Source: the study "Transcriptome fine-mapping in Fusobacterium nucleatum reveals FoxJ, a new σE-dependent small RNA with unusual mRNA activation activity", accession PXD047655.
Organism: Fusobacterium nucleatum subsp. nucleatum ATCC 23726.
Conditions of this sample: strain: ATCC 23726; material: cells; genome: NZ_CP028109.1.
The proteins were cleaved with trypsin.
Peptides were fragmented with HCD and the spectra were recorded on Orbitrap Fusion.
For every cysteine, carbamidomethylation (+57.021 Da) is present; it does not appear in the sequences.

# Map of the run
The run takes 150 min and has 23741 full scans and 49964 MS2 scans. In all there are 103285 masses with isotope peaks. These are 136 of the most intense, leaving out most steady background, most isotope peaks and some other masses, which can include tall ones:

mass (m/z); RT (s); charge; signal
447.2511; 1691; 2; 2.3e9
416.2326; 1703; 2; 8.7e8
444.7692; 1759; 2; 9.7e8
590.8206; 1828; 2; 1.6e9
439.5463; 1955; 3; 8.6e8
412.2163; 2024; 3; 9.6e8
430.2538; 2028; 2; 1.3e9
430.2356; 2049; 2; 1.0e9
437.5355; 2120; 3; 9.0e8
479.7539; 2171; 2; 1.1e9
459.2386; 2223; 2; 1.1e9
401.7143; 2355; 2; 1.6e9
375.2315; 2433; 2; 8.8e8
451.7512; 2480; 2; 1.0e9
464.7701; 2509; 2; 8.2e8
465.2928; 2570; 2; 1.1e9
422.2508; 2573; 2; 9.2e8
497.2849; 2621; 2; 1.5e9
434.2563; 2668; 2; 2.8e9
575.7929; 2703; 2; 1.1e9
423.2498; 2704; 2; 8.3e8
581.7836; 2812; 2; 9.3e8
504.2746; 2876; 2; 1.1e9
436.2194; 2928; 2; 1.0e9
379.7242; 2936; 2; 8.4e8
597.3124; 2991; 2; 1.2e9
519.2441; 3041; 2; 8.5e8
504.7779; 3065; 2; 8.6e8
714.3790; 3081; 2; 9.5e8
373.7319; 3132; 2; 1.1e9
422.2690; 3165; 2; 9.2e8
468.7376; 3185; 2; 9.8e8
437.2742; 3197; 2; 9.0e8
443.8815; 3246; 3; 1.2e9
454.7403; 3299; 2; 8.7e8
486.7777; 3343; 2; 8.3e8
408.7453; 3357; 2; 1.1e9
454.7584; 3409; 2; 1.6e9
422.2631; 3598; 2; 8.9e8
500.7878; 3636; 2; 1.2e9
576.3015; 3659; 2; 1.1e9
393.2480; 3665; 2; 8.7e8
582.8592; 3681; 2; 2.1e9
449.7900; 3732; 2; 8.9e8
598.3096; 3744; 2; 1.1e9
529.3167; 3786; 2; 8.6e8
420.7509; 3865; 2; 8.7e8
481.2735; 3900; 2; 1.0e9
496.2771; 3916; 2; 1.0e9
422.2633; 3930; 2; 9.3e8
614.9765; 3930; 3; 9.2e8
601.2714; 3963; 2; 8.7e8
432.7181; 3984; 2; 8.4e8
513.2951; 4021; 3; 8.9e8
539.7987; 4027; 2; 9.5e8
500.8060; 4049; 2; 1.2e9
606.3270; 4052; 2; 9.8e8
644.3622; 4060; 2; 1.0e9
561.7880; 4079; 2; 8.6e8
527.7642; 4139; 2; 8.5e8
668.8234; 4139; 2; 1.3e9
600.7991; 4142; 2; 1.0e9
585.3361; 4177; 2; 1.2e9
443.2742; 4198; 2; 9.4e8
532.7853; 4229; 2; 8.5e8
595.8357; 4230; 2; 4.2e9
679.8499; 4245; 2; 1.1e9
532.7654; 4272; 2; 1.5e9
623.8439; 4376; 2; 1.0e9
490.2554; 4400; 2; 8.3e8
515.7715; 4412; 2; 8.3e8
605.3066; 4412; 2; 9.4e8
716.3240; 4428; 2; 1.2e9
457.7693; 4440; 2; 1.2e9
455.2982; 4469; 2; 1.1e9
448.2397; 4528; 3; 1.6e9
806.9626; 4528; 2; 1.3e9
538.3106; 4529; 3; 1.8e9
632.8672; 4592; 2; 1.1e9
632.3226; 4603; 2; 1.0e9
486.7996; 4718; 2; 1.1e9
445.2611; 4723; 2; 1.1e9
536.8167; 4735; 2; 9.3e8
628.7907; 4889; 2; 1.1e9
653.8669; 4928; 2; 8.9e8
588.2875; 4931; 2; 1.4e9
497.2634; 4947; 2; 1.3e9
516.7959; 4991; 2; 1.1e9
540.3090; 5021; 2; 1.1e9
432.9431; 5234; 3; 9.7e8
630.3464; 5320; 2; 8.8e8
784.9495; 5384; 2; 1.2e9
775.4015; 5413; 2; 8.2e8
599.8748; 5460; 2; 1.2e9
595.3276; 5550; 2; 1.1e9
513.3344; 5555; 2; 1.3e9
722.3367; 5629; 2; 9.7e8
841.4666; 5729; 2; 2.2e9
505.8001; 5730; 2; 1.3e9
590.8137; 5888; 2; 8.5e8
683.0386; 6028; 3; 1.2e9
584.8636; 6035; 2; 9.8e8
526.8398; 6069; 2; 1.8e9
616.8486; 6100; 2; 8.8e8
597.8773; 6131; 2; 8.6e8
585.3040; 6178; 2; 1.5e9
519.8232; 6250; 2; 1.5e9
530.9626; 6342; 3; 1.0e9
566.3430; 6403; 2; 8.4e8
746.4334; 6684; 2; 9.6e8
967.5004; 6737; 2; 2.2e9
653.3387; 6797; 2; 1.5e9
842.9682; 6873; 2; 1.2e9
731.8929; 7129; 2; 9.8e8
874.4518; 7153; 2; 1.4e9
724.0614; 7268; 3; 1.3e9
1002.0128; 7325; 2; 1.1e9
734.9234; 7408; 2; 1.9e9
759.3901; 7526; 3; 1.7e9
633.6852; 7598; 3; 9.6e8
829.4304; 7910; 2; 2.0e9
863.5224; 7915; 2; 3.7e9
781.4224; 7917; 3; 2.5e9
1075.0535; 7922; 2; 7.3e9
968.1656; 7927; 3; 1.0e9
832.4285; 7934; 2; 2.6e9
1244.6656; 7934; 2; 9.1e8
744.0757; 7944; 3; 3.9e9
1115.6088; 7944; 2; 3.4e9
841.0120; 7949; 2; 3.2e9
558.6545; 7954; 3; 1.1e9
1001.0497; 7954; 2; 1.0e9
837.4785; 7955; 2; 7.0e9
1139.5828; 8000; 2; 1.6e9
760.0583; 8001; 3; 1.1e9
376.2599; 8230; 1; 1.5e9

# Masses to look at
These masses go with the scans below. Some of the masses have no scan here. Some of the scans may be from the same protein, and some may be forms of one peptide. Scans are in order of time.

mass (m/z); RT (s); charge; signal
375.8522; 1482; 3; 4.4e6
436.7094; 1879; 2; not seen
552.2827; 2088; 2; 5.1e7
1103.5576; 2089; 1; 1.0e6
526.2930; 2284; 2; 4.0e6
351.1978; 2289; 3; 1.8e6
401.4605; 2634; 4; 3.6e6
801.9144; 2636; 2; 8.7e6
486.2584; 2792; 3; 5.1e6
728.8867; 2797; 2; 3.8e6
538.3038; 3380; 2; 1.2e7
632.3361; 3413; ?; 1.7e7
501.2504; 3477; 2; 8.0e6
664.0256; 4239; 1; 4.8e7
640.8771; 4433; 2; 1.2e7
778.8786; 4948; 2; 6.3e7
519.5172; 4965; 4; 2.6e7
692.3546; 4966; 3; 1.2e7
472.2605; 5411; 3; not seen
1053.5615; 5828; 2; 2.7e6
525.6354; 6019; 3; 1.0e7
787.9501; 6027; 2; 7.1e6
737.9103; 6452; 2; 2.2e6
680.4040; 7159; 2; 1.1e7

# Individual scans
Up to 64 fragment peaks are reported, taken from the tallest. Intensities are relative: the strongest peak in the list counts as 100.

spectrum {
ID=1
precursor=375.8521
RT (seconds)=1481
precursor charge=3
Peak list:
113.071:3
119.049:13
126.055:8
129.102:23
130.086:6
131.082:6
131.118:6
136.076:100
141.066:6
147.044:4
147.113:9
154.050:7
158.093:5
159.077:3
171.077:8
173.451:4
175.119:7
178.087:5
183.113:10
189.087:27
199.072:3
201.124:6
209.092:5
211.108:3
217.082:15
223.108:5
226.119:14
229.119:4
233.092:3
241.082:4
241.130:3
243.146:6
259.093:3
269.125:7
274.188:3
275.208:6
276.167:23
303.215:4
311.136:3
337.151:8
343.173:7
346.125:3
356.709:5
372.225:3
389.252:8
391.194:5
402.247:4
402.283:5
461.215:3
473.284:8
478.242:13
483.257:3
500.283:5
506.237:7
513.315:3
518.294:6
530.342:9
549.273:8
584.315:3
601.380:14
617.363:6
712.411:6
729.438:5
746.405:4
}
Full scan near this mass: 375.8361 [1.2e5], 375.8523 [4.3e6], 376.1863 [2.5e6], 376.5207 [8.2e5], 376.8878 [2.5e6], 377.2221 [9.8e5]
What it could be:
1) YSEEVENKK	near certain, 99%
Source protein: Corrinoid adenosyltransferase (HMPREF0397_0642, D5RBQ7)
Peak assignments:
* 136.076 = imm. Y
* 129.102 = y1-H2O
* 147.113 = y1
* 389.252 = y3
* 518.294 = y4
* 617.363 = y5
* 275.208 = y2
* 130.086 = y1-NH3
* 500.283 = y4-H2O
* 223.108 = a2
* 746.405 = y6
* 372.225 = y3-NH3
* 346.125 = int SEE
* 233.092 = b2-H2O

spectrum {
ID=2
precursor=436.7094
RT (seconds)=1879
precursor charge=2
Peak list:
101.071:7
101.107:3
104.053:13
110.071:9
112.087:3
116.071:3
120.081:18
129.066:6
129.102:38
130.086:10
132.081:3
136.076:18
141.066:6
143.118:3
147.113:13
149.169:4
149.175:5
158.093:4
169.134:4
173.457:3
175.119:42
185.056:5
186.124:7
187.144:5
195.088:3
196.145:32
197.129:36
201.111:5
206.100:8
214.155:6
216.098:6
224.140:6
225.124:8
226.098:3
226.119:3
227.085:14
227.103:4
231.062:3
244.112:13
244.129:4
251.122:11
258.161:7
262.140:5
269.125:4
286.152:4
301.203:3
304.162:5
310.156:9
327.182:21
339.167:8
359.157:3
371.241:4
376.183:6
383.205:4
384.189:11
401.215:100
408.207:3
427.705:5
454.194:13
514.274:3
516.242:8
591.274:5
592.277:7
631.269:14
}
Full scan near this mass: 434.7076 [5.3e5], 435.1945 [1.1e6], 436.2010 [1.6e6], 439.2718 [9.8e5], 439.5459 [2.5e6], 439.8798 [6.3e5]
What it could be:
1) QLDDPER	near certain, 99%
Source protein: Ribosomal RNA small subunit methyltransferase H (mraW, D5RFI9)
Peak assignments:
* 401.215 = y3
* 175.119 = y1
* 631.269 = y5
* 454.194 = b4-H2O
* 384.189 = y3-NH3
* 339.167 = b3-H2O
* 225.124 = b2-NH3
* 516.242 = y4
* 101.071 = a1
* 214.155 = a2
* 224.140 = b2-H2O
* 427.705 = precursor-H2O²⁺
* 304.162 = y2
* 383.205 = y3-H2O
* 286.152 = y2-H2O
* 158.093 = y1-NH3
* 112.087 = imm. R-NH3

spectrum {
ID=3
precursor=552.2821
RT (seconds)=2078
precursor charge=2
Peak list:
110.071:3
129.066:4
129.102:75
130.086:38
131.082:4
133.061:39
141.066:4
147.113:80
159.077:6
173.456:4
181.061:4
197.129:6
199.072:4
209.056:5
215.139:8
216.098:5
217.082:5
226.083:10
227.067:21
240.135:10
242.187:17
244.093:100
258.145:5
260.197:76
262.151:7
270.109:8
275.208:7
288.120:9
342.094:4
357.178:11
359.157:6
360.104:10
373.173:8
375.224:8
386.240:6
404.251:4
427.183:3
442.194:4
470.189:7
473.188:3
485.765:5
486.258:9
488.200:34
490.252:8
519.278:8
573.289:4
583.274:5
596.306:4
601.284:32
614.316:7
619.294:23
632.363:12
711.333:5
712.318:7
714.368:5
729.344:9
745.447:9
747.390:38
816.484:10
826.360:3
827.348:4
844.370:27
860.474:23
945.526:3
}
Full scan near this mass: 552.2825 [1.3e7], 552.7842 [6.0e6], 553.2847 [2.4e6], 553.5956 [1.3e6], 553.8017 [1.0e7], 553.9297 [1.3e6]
What it could be:
1) DQIKEDDIK	near certain, 99%
Source protein: Corrinoid adenosyltransferase (HMPREF0397_0642, D5RBQ7)
Peak assignments:
* 244.093 = b2
* 147.113 = y1
* 260.197 = y2
* 129.102 = y1-H2O
* 747.390 = y6
* 130.086 = y1-NH3
* 488.200 = int KEDD
* 601.284 = y5-H2O
* 844.370 = b7
* 619.294 = y5
* 860.474 = y7
* 227.067 = b2-NH3
* 242.187 = y2-H2O
* 357.178 = b3
* 226.083 = b2-H2O
* 360.104 = int EDD
* 240.135 = int KE-H2O
* 486.258 = y8-NH3²⁺
* 729.344 = b6
* 375.224 = y3
* 490.252 = y4
* 373.173 = int KED
* 614.316 = b5
* 712.318 = b6-NH3
* 485.765 = y8-H2O²⁺
* 216.098 = a2
* 258.145 = int KE
* 711.333 = b6-H2O
* 596.306 = b5-H2O
* 342.094 = int EDD-H2O
* 827.348 = b7-NH3
* 826.360 = b7-H2O
* 473.188 = int EDDI

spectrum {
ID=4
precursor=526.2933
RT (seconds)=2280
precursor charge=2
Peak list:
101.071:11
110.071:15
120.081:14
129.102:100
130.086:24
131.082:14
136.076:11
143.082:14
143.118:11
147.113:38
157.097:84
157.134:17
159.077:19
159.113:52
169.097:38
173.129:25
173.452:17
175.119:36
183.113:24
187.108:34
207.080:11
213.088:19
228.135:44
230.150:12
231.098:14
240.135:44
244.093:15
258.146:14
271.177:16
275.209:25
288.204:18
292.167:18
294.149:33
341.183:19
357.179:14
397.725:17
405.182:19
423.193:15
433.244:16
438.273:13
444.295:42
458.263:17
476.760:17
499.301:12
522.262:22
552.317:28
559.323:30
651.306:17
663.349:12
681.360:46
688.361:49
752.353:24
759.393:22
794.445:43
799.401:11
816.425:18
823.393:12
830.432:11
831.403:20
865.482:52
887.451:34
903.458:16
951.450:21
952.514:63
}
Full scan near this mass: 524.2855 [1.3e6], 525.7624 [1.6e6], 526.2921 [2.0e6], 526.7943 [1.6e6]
What it could be:
1) VSALENYKK	near certain, 99%
Source protein: Tetratricopeptide repeat protein (HMPREF0397_0523, D5RBD8)
Peak assignments:
* 129.102 = y1-H2O
* 952.514 = y8
* 159.113 = a2
* 865.482 = y7
* 681.360 = y5
* 240.135 = b3-H2O
* 794.445 = y6
* 147.113 = y1
* 169.097 = b2-H2O
* 187.108 = b2
* 552.317 = y4
* 275.209 = y2
* 130.086 = y1-NH3
* 341.183 = y5²⁺
* 476.760 = y8²⁺
* 397.725 = y6²⁺
* 433.244 = y7²⁺
* 258.146 = b3
* 357.179 = int LEN
* 438.273 = y3
* 230.150 = a3
* 663.349 = y5-H2O
* 136.076 = imm. Y
Likely interfering peptide: VGAATEVEM[Oxidation]K (2+, m/z 525.76): b2 157.097, b3 228.135, y2 294.149, y3 423.193, y4 522.262, y5 651.306, y6 752.353, y7 823.393, y9 951.450

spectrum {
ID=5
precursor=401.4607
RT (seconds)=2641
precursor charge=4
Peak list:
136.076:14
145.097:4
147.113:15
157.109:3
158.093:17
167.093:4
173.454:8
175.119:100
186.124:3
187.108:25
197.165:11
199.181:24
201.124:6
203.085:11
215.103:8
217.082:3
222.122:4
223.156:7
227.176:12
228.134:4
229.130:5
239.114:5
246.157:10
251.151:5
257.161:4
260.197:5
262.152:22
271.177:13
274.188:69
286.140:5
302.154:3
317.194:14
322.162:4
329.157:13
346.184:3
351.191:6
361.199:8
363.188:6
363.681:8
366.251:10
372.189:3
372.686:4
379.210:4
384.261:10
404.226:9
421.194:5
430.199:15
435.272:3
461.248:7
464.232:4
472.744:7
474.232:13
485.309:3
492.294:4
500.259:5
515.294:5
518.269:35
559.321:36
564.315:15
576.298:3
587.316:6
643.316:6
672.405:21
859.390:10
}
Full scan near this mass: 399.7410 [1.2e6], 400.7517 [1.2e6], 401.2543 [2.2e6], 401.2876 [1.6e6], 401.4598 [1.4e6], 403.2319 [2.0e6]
What it could be:
1) RGDKGETDLLGGSAAR	near certain, 99%
Source protein: Corrinoid adenosyltransferase (HMPREF0397_0642, D5RBQ7)
Peak assignments:
* 175.119 = y1
* 518.269 = y6
* 158.093 = y1-NH3
* 430.199 = b8²⁺
* 317.194 = y3
* 329.157 = b3
* 246.157 = y2
* 859.390 = b8
* 404.226 = y4
* 363.681 = b7-H2O²⁺
* 461.248 = y5
* 643.316 = b6
* 500.259 = y6-H2O
* 421.194 = b8-H2O²⁺
* 229.130 = b4²⁺
* 372.686 = b7²⁺
* 322.162 = b6²⁺
* 222.122 = y5-H2O²⁺
* 228.134 = int LGG
* 157.109 = y1-H2O

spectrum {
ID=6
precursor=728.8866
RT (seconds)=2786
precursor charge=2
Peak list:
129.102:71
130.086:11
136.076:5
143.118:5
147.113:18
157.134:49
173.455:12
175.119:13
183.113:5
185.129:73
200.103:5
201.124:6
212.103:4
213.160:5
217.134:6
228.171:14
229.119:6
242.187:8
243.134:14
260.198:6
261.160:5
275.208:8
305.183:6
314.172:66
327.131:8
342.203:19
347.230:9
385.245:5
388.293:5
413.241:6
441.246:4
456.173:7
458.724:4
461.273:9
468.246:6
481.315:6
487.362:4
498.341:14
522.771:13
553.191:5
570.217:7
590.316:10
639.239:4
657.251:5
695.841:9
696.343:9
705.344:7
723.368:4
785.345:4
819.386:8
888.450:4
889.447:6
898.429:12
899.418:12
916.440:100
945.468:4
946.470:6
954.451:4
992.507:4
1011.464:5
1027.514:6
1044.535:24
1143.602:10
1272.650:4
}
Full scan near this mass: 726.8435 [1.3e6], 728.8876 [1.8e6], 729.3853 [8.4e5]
What it could be:
1) ALEVKPNDENSLK	near certain, 99%
Source protein: Tetratricopeptide repeat protein (HMPREF0397_0523, D5RBD8)
Peak assignments:
* 916.440 = y8
* 185.129 = b2
* 129.102 = y1-H2O
* 314.172 = b3
* 157.134 = a2
* 1044.535 = y9
* 342.203 = int LEV
* 147.113 = y1
* 228.171 = int VK
* 243.134 = int LE
* 522.771 = y9²⁺
* 898.429 = y8-H2O
* 899.418 = y8-NH3
* 130.086 = y1-NH3
* 1143.602 = y10
* 590.316 = y5
* 461.273 = y4
* 347.230 = y3
* 327.131 = int PND
* 242.187 = y2-H2O
* 819.386 = y7
* 705.344 = y6
* 570.217 = int PNDEN
* 456.173 = int PNDE
* 413.241 = b4
* 260.198 = y2
* 201.124 = int SL
* 229.119 = int EV
* 1027.514 = y9-NH3
* 183.113 = int SL-H2O
* 385.245 = a4
* 657.251 = int PNDENS
* 1272.650 = y11
* 458.724 = y8²⁺
* 212.103 = int PN

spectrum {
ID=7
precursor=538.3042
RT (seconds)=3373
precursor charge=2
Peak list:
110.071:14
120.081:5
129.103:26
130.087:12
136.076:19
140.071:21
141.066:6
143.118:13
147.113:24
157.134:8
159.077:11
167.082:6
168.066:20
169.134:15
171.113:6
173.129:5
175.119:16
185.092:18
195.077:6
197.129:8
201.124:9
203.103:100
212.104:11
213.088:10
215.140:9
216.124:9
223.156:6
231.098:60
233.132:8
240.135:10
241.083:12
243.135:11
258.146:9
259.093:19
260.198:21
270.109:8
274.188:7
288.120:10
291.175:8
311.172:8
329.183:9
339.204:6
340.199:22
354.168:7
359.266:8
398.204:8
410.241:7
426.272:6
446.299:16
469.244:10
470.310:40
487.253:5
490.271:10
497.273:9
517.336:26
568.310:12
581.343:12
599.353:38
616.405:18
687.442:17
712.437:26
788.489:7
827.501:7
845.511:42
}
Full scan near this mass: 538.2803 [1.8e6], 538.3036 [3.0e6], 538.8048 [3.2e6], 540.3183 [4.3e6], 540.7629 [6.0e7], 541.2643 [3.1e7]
What it could be:
1) TEGTAVASVIK	near certain, 99%
Source protein: Mg2+ transporter-C family protein (HMPREF0397_0369, D5RAY4)
Peak assignments:
* 203.103 = a2
* 231.098 = b2
* 845.511 = y9
* 129.103 = y1-H2O
* 517.336 = y5
* 147.113 = y1
* 260.198 = y2
* 616.405 = y6
* 687.442 = y7
* 446.299 = y4
* 130.087 = y1-NH3
* 288.120 = b3
* 240.135 = int VAS-H2O
* 213.088 = b2-H2O
* 258.146 = int VAS
* 329.183 = int GTAV
* 270.109 = b3-H2O
* 359.266 = y3
* 827.501 = y9-H2O
* 788.489 = y8

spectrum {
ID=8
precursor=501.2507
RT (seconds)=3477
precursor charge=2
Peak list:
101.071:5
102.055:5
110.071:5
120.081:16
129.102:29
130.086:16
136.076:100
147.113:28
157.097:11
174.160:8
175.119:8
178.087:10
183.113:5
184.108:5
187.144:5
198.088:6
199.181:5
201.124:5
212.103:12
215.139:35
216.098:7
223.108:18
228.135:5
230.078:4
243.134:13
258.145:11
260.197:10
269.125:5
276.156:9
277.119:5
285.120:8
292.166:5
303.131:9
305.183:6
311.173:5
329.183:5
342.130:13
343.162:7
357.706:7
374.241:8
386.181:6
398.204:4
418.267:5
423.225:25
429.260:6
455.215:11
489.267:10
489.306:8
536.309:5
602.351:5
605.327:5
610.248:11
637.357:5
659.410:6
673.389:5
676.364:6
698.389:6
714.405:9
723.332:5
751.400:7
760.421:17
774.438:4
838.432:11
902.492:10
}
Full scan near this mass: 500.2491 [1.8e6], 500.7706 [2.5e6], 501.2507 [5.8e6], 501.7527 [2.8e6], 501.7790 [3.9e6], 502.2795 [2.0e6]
What it could be:
1) YSNTIFEK	near certain, 99%
Source protein: Tetratricopeptide repeat protein (HMPREF0397_0523, D5RBD8)
Peak assignments:
* 136.076 = imm. Y
* 129.102 = y1-H2O
* 147.113 = y1
* 423.225 = y3
* 223.108 = a2
* 120.081 = imm. F
* 130.086 = y1-NH3
* 838.432 = y7
* 258.145 = y2-H2O
* 303.131 = int SNT
* 276.156 = y2
* 285.120 = int SNT-H2O
* 751.400 = y6
* 536.309 = y4
* 637.357 = y5
* 102.055 = imm. E
* 311.173 = int NTI-H2O
* 329.183 = int NTI

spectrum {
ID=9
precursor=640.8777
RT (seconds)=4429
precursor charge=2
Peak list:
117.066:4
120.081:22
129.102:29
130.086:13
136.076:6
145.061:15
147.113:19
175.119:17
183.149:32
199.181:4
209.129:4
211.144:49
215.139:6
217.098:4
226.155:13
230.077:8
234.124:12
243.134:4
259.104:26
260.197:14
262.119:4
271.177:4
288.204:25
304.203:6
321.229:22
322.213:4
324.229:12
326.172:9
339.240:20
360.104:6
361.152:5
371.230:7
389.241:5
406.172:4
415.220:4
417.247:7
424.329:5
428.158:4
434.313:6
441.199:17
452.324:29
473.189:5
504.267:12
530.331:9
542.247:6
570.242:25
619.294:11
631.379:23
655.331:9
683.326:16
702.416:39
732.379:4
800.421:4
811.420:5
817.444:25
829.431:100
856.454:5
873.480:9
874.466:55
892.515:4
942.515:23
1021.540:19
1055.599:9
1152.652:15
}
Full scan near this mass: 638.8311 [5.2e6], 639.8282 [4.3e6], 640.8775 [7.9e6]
What it could be:
1) KPIIPIDDELK	near certain, 99%
Source protein: Ribosomal RNA small subunit methyltransferase H (mraW, D5RFI9)
Peak assignments:
* 829.431 = y7
* 452.324 = b4
* 129.102 = y1-H2O
* 570.242 = int PIDDE
* 942.515 = y8
* 321.229 = b3-H2O
* 339.240 = b3
* 147.113 = y1
* 441.199 = int PIDD
* 683.326 = int PIDDEL
* 1152.652 = y10
* 260.197 = y2
* 226.155 = b2
* 130.086 = y1-NH3
* 324.229 = int PII
* 504.267 = y4
* 619.294 = y5
* 326.172 = int PID
* 1055.599 = y9
* 371.230 = y3-H2O
* 360.104 = int DDE
* 434.313 = b4-H2O
* 389.241 = y3
* 424.329 = a4
* 811.420 = y7-H2O
* 473.189 = int IDDE
* 209.129 = b2-NH3
* 415.220 = y7²⁺
* 322.213 = b3-NH3
* 732.379 = y6
* 892.515 = b8

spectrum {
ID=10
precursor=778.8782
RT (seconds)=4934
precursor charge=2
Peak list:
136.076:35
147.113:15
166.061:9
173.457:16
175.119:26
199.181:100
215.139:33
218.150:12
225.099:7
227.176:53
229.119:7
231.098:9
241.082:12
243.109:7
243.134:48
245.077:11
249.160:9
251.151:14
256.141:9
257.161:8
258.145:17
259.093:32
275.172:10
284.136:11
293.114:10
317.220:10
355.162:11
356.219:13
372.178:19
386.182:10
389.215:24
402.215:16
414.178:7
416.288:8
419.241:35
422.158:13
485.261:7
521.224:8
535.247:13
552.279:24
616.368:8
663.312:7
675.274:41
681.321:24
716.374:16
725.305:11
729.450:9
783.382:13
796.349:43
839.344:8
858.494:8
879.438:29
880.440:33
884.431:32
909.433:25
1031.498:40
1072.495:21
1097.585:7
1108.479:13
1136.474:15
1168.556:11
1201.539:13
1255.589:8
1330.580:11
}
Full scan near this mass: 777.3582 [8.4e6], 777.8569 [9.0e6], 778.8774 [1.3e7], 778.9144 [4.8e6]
What it could be:
1) LLEEYIDEYNQK	near certain, 99%
Source protein: Corrinoid adenosyltransferase (HMPREF0397_0642, D5RBQ7)
Peak assignments:
* 199.181 = a2
* 227.176 = b2
* 796.349 = y6
* 136.076 = imm. Y
* 909.433 = y7
* 389.215 = y3
* 681.321 = y5
* 552.279 = y4
* 1072.495 = y8
* 372.178 = int LEE
* 258.145 = y2-NH3
* 147.113 = y1
* 535.247 = y4-NH3
* 422.158 = int EEY
* 356.219 = b3
* 1201.539 = y9
* 1330.580 = y10
* 275.172 = y2
* 257.161 = y2-H2O
* 521.224 = int EYID
* 485.261 = b4
* 663.312 = y5-H2O

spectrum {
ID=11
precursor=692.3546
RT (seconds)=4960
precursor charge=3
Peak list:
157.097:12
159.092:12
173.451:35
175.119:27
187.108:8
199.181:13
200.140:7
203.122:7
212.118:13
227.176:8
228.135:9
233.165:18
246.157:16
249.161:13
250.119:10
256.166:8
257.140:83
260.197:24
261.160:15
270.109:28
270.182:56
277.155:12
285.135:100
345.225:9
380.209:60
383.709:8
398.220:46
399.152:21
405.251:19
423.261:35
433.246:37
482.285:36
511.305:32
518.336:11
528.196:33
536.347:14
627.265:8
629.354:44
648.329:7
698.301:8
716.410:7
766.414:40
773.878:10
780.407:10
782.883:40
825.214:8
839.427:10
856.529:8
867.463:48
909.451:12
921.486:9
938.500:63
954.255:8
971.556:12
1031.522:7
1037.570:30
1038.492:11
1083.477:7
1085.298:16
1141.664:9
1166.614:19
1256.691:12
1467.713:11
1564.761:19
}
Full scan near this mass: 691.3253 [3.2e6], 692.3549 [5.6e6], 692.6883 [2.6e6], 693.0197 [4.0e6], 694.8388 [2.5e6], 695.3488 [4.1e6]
What it could be:
1) HFILPGDEEVATHFHVAR	near certain, 99%
Source protein: Corrinoid adenosyltransferase (HMPREF0397_0642, D5RBQ7)
Peak assignments:
* 285.135 = b2
* 257.140 = a2
* 938.500 = y8
* 380.209 = b3-H2O
* 867.463 = y7
* 398.220 = b3
* 629.354 = y5
* 782.883 = y14²⁺
* 766.414 = y6
* 482.285 = y4
* 528.196 = int PGDEE
* 511.305 = b4
* 1037.570 = y9
* 270.109 = int PGD
* 175.119 = y1
* 399.152 = int PGDE
* 1564.761 = y14
* 1166.614 = y10
* 233.165 = int FI-CO
* 246.157 = y2
* 261.160 = int FI
* 199.181 = int IL-CO
* 909.451 = b8
* 1038.492 = b9
* 1467.713 = y13
* 773.878 = y14-H2O²⁺
* 839.427 = y15²⁺
* 780.407 = b7
* 345.225 = y3
* 383.709 = y6²⁺
* 627.265 = int PGDEEV
* 227.176 = int IL
* 648.329 = y11²⁺

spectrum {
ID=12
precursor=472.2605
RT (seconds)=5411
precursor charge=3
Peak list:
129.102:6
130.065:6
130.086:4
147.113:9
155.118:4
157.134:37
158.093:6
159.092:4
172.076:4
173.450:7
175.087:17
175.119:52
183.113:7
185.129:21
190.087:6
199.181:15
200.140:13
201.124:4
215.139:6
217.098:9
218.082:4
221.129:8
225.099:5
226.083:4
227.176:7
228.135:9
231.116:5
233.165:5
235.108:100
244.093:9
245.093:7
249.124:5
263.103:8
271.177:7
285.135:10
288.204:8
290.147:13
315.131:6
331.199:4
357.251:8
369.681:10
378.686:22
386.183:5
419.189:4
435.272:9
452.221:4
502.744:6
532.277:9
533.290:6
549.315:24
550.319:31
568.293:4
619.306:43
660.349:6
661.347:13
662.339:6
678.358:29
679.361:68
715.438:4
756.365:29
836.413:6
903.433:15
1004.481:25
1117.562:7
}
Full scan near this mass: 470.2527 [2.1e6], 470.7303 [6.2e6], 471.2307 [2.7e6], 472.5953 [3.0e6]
What it could be:
1) LAIITFHSLEDR	near certain, 99%
Source protein: Ribosomal RNA small subunit methyltransferase H (mraW, D5RFI9)
Peak assignments:
* 175.119 = y1
* 619.306 = y5
* 157.134 = a2
* 756.365 = y6
* 1004.481 = y8
* 378.686 = y6²⁺
* 185.129 = b2
* 903.433 = y7
* 290.147 = y2
* 369.681 = y6-H2O²⁺
* 532.277 = y4
* 1117.562 = y9
* 502.744 = y8²⁺
* 158.093 = y1-NH3
* 386.183 = int TFH
* 452.221 = y7²⁺
* 419.189 = y3

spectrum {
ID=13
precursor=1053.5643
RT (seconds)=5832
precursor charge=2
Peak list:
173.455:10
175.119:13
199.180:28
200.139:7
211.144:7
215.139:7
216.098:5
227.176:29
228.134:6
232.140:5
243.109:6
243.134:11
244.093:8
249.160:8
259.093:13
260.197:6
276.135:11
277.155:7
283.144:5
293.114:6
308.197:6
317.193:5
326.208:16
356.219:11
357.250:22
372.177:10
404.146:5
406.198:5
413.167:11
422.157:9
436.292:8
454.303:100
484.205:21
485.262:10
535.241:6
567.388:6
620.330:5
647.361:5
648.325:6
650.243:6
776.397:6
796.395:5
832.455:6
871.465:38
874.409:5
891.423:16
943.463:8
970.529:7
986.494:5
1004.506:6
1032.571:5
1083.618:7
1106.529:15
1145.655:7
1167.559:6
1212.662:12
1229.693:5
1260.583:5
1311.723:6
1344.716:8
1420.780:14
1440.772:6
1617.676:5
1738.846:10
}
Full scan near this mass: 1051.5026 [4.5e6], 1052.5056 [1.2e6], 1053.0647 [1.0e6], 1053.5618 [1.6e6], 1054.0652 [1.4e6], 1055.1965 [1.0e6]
What it could be:
1) LLEEYIDEYNQKLPPLK picked at isotope +1	near certain, 99%
Source protein: Corrinoid adenosyltransferase (HMPREF0397_0642, D5RBQ7)
Peak assignments:
* 454.303 = y4
* 227.176 = b2
* 199.180 = a2
* 357.250 = y3
* 1212.662 = y10-NH3
* 356.219 = b3
* 485.262 = b4
* 372.177 = int LEE
* 422.157 = int EEY
* 1344.716 = y11
* 436.292 = y4-H2O
* 1083.618 = y9-NH3
* 535.241 = int LEEY
* 567.388 = y5
* 1440.772 = y12-NH3
* 648.325 = b5
* 260.197 = y2
* 308.197 = int LPP
* 404.146 = int EEY-H2O
* 406.198 = int EYI
* 620.330 = a5
* 1229.693 = y10

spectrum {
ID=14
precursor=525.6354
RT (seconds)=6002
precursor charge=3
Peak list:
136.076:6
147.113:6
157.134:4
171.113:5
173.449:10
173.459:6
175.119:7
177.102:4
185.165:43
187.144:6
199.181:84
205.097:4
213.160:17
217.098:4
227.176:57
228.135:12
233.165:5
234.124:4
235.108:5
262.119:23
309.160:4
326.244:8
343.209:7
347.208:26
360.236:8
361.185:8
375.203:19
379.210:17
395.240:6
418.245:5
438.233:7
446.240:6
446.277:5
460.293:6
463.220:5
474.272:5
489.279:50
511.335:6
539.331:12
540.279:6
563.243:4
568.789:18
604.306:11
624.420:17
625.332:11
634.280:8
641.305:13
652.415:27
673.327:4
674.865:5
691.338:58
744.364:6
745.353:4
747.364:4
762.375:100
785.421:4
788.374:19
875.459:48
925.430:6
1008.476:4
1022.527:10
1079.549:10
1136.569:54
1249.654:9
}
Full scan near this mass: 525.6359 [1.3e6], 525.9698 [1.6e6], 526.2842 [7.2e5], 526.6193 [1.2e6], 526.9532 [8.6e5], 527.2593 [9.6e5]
What it could be:
1) LLVLGGFLASDERGK	near certain, 99%
Source protein: Corrinoid adenosyltransferase (HMPREF0397_0642, D5RBQ7)
Peak assignments:
* 762.375 = y7
* 199.181 = a2
* 691.338 = y6
* 227.176 = b2
* 1136.569 = y11
* 489.279 = y4
* 875.459 = y8
* 185.165 = int LV-CO
* 262.119 = int GGF
* 375.203 = int LGGF
* 568.789 = y11²⁺
* 213.160 = int LV
* 228.135 = int LGG
* 625.332 = y12²⁺
* 604.306 = y5
* 1079.549 = y10
* 1022.527 = y9
* 1249.654 = y12
* 326.244 = b3
* 360.236 = y3
* 343.209 = y3-NH3
* 438.233 = y8²⁺
* 744.364 = y7-H2O
* 147.113 = y1
* 540.279 = y10²⁺
* 171.113 = int LG
* 674.865 = y13²⁺
* 177.102 = int GF-CO
* 745.353 = y7-NH3
* 205.097 = int GF
* 673.327 = y6-H2O

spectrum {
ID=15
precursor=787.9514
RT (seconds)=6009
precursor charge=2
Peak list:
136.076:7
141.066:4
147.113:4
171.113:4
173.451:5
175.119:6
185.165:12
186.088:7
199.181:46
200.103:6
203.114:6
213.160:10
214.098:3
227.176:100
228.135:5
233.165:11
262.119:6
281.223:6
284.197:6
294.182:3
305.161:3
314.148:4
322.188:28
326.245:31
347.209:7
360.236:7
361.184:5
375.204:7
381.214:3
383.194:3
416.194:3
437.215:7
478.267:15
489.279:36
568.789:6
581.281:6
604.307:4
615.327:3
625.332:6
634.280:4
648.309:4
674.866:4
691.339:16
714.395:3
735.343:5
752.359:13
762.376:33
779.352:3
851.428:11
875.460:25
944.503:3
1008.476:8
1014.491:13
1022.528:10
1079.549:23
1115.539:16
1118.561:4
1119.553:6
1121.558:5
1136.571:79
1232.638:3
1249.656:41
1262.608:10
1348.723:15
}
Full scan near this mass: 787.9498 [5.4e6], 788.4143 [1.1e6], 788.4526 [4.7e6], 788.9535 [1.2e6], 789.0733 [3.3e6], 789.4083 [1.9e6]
The same neutral mass as scan 14, at another charge and at about the same time. The peaks in common include scan 14's y8, y9, y10, y11, y11²⁺, y12, y12²⁺ and y13²⁺.
What it could be:
1) LLVLGGFLASDERGK	near certain, 99%
Source protein: Corrinoid adenosyltransferase (HMPREF0397_0642, D5RBQ7)
Peak assignments:
* 227.176 = b2
* 1136.571 = y11
* 199.181 = a2
* 1249.656 = y12
* 489.279 = y4
* 762.376 = y7
* 326.245 = b3
* 875.460 = y8
* 1079.549 = y10
* 691.339 = y6
* 1348.723 = y13
* 185.165 = int LV-CO
* 1022.528 = y9
* 213.160 = int LV
* 375.204 = int LGGF
* 360.236 = y3
* 625.332 = y12²⁺
* 262.119 = int GGF
* 1119.553 = y11-NH3
* 568.789 = y11²⁺
* 228.135 = int LGG
* 674.866 = y13²⁺
* 147.113 = y1
* 604.307 = y5
* 1118.561 = y11-H2O
* 171.113 = int LG
* 1232.638 = y12-NH3
Likely interfering peptide: GGAQFTYVSLDDFR (2+, m/z 788.38): y1 175.119, b3 186.088, b4 314.148, y2 322.188, y3 437.215, y6 752.359, y7 851.428, y8 1014.491, y9 1115.539, y10 1262.608

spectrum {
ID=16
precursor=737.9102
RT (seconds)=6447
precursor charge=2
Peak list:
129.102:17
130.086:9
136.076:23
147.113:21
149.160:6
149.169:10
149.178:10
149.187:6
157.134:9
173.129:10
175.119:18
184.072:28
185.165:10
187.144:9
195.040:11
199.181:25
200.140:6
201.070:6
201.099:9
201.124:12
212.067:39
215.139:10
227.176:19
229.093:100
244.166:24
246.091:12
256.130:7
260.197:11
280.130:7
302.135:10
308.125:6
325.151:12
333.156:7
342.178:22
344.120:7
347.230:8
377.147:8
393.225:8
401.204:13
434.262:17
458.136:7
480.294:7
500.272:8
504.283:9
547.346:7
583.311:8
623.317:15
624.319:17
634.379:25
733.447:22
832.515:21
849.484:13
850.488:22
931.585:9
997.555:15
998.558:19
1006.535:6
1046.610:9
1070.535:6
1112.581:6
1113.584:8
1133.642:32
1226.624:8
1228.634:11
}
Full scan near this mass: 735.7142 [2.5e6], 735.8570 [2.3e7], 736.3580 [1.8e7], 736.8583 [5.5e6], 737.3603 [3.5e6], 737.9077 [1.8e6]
What it could be:
1) NNISDVVVSLSSIK	near certain, 99%
Source protein: Mg2+ transporter-C family protein (HMPREF0397_0369, D5RAY4)
Peak assignments:
* 229.093 = b2
* 212.067 = b2-NH3
* 1133.642 = y11
* 634.379 = y6
* 733.447 = y7
* 342.178 = b3
* 832.515 = y8
* 147.113 = y1
* 129.102 = y1-H2O
* 434.262 = y4
* 401.204 = int SDVV
* 325.151 = b3-NH3
* 201.124 = int IS
* 260.197 = y2
* 302.135 = int SDV
* 173.129 = int IS-CO
* 201.099 = a2
* 931.585 = y9
* 130.086 = y1-NH3
* 1046.610 = y10
* 347.230 = y3
* 547.346 = y5

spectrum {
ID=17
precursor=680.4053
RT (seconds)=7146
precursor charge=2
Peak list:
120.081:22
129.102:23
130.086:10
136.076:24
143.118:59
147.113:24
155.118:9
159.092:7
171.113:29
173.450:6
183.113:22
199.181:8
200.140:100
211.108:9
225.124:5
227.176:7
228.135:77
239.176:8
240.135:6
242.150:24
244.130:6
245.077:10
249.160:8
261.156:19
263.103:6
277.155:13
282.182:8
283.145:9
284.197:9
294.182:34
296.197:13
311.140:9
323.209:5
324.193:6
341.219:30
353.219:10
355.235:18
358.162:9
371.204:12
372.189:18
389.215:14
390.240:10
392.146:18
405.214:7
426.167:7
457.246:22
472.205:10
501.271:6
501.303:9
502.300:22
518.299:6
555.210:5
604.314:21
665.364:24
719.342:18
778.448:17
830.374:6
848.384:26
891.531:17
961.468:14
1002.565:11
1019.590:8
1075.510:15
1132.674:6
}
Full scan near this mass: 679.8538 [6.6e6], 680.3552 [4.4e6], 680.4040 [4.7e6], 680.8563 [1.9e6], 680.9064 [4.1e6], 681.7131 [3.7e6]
What it could be:
1) NLLQLLYLQNK	near certain, 99%
Source protein: Tetratricopeptide repeat protein (HMPREF0397_0523, D5RBD8)
Peak assignments:
* 200.140 = a2
* 228.135 = b2
* 341.219 = b3
* 147.113 = y1
* 242.150 = int LQ
* 136.076 = imm. Y
* 665.364 = y5
* 129.102 = y1-H2O
* 502.300 = y4
* 261.156 = y2
* 355.235 = int LLQ
* 372.189 = y3-NH3
* 891.531 = y7
* 778.448 = y6
* 389.215 = y3
* 277.155 = int LY
* 371.204 = y3-H2O
* 1002.565 = y8-NH3
* 130.086 = y1-NH3
* 390.240 = int LLY
* 211.108 = b2-NH3
* 249.160 = int LY-CO
* 1019.590 = y8
* 199.181 = int LL-CO
* 227.176 = int LL
* 405.214 = int YLQ
* 518.299 = int QLLY
* 244.130 = y2-NH3
* 1132.674 = y9
* 324.193 = b3-NH3
* 323.209 = b3-H2O
Likely interfering peptide: GLLNIEDFYFK (2+, m/z 679.85): b2 171.113, b3 284.197, y2 294.182, y3 457.246, y4 604.314, y5 719.342, y6 848.384, y7 961.468, y8 1075.510

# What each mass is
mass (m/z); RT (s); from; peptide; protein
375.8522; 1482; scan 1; YSEEVENKK; Corrinoid adenosyltransferase (D5RBQ7)
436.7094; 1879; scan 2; QLDDPER; mraW
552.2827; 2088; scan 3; DQIKEDDIK; Corrinoid adenosyltransferase (D5RBQ7)
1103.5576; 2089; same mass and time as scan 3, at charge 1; DQIKEDDIK; Corrinoid adenosyltransferase (D5RBQ7)
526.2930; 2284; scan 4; VSALENYKK; Tetratricopeptide repeat protein (D5RBD8)
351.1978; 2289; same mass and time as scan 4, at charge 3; VSALENYKK; Tetratricopeptide repeat protein (D5RBD8)
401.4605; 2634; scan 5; RGDKGETDLLGGSAAR; Corrinoid adenosyltransferase (D5RBQ7)
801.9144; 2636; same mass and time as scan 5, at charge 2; RGDKGETDLLGGSAAR; Corrinoid adenosyltransferase (D5RBQ7)
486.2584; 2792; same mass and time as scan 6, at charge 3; ALEVKPNDENSLK; Tetratricopeptide repeat protein (D5RBD8)
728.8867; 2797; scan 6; ALEVKPNDENSLK; Tetratricopeptide repeat protein (D5RBD8)
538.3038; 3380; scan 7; TEGTAVASVIK; Mg2+ transporter-C family protein (D5RAY4)
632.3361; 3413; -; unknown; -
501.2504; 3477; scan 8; YSNTIFEK; Tetratricopeptide repeat protein (D5RBD8)
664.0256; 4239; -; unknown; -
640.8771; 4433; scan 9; KPIIPIDDELK; mraW
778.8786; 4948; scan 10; LLEEYIDEYNQK; Corrinoid adenosyltransferase (D5RBQ7)
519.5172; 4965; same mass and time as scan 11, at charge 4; HFILPGDEEVATHFHVAR; Corrinoid adenosyltransferase (D5RBQ7)
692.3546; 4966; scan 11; HFILPGDEEVATHFHVAR; Corrinoid adenosyltransferase (D5RBQ7)
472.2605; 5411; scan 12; LAIITFHSLEDR; mraW
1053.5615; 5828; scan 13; LLEEYIDEYNQKLPPLK picked at isotope +1; Corrinoid adenosyltransferase (D5RBQ7)
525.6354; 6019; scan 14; LLVLGGFLASDERGK; Corrinoid adenosyltransferase (D5RBQ7)
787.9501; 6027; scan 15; LLVLGGFLASDERGK; Corrinoid adenosyltransferase (D5RBQ7)
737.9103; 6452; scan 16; NNISDVVVSLSSIK; Mg2+ transporter-C family protein (D5RAY4)
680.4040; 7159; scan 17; NLLQLLYLQNK; Tetratricopeptide repeat protein (D5RBD8)

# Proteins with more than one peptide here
- Scans 1, 3, 5, 10, 11, 13, 14 and 15: 7 peptides of Corrinoid adenosyltransferase (HMPREF0397_0642, D5RBQ7). These scans cover residues 16-31, 73-87, 92-135 and 176-184 of its 192 residues.
- Scans 2, 9 and 12: 3 peptides of Ribosomal RNA small subunit methyltransferase H (mraW, D5RFI9). These scans cover residues 112-118, 239-250 and 286-296 of its 314 residues.
- Scans 4, 6, 8 and 17: 4 peptides of Tetratricopeptide repeat protein (HMPREF0397_0523, D5RBD8). These scans cover residues 44-52, 87-110 and 184-191 of its 265 residues.
- Scans 7 and 16: 2 peptides of Mg2+ transporter-C family protein (HMPREF0397_0369, D5RAY4). These scans cover residues 82-92 and 229-242 of its 250 residues.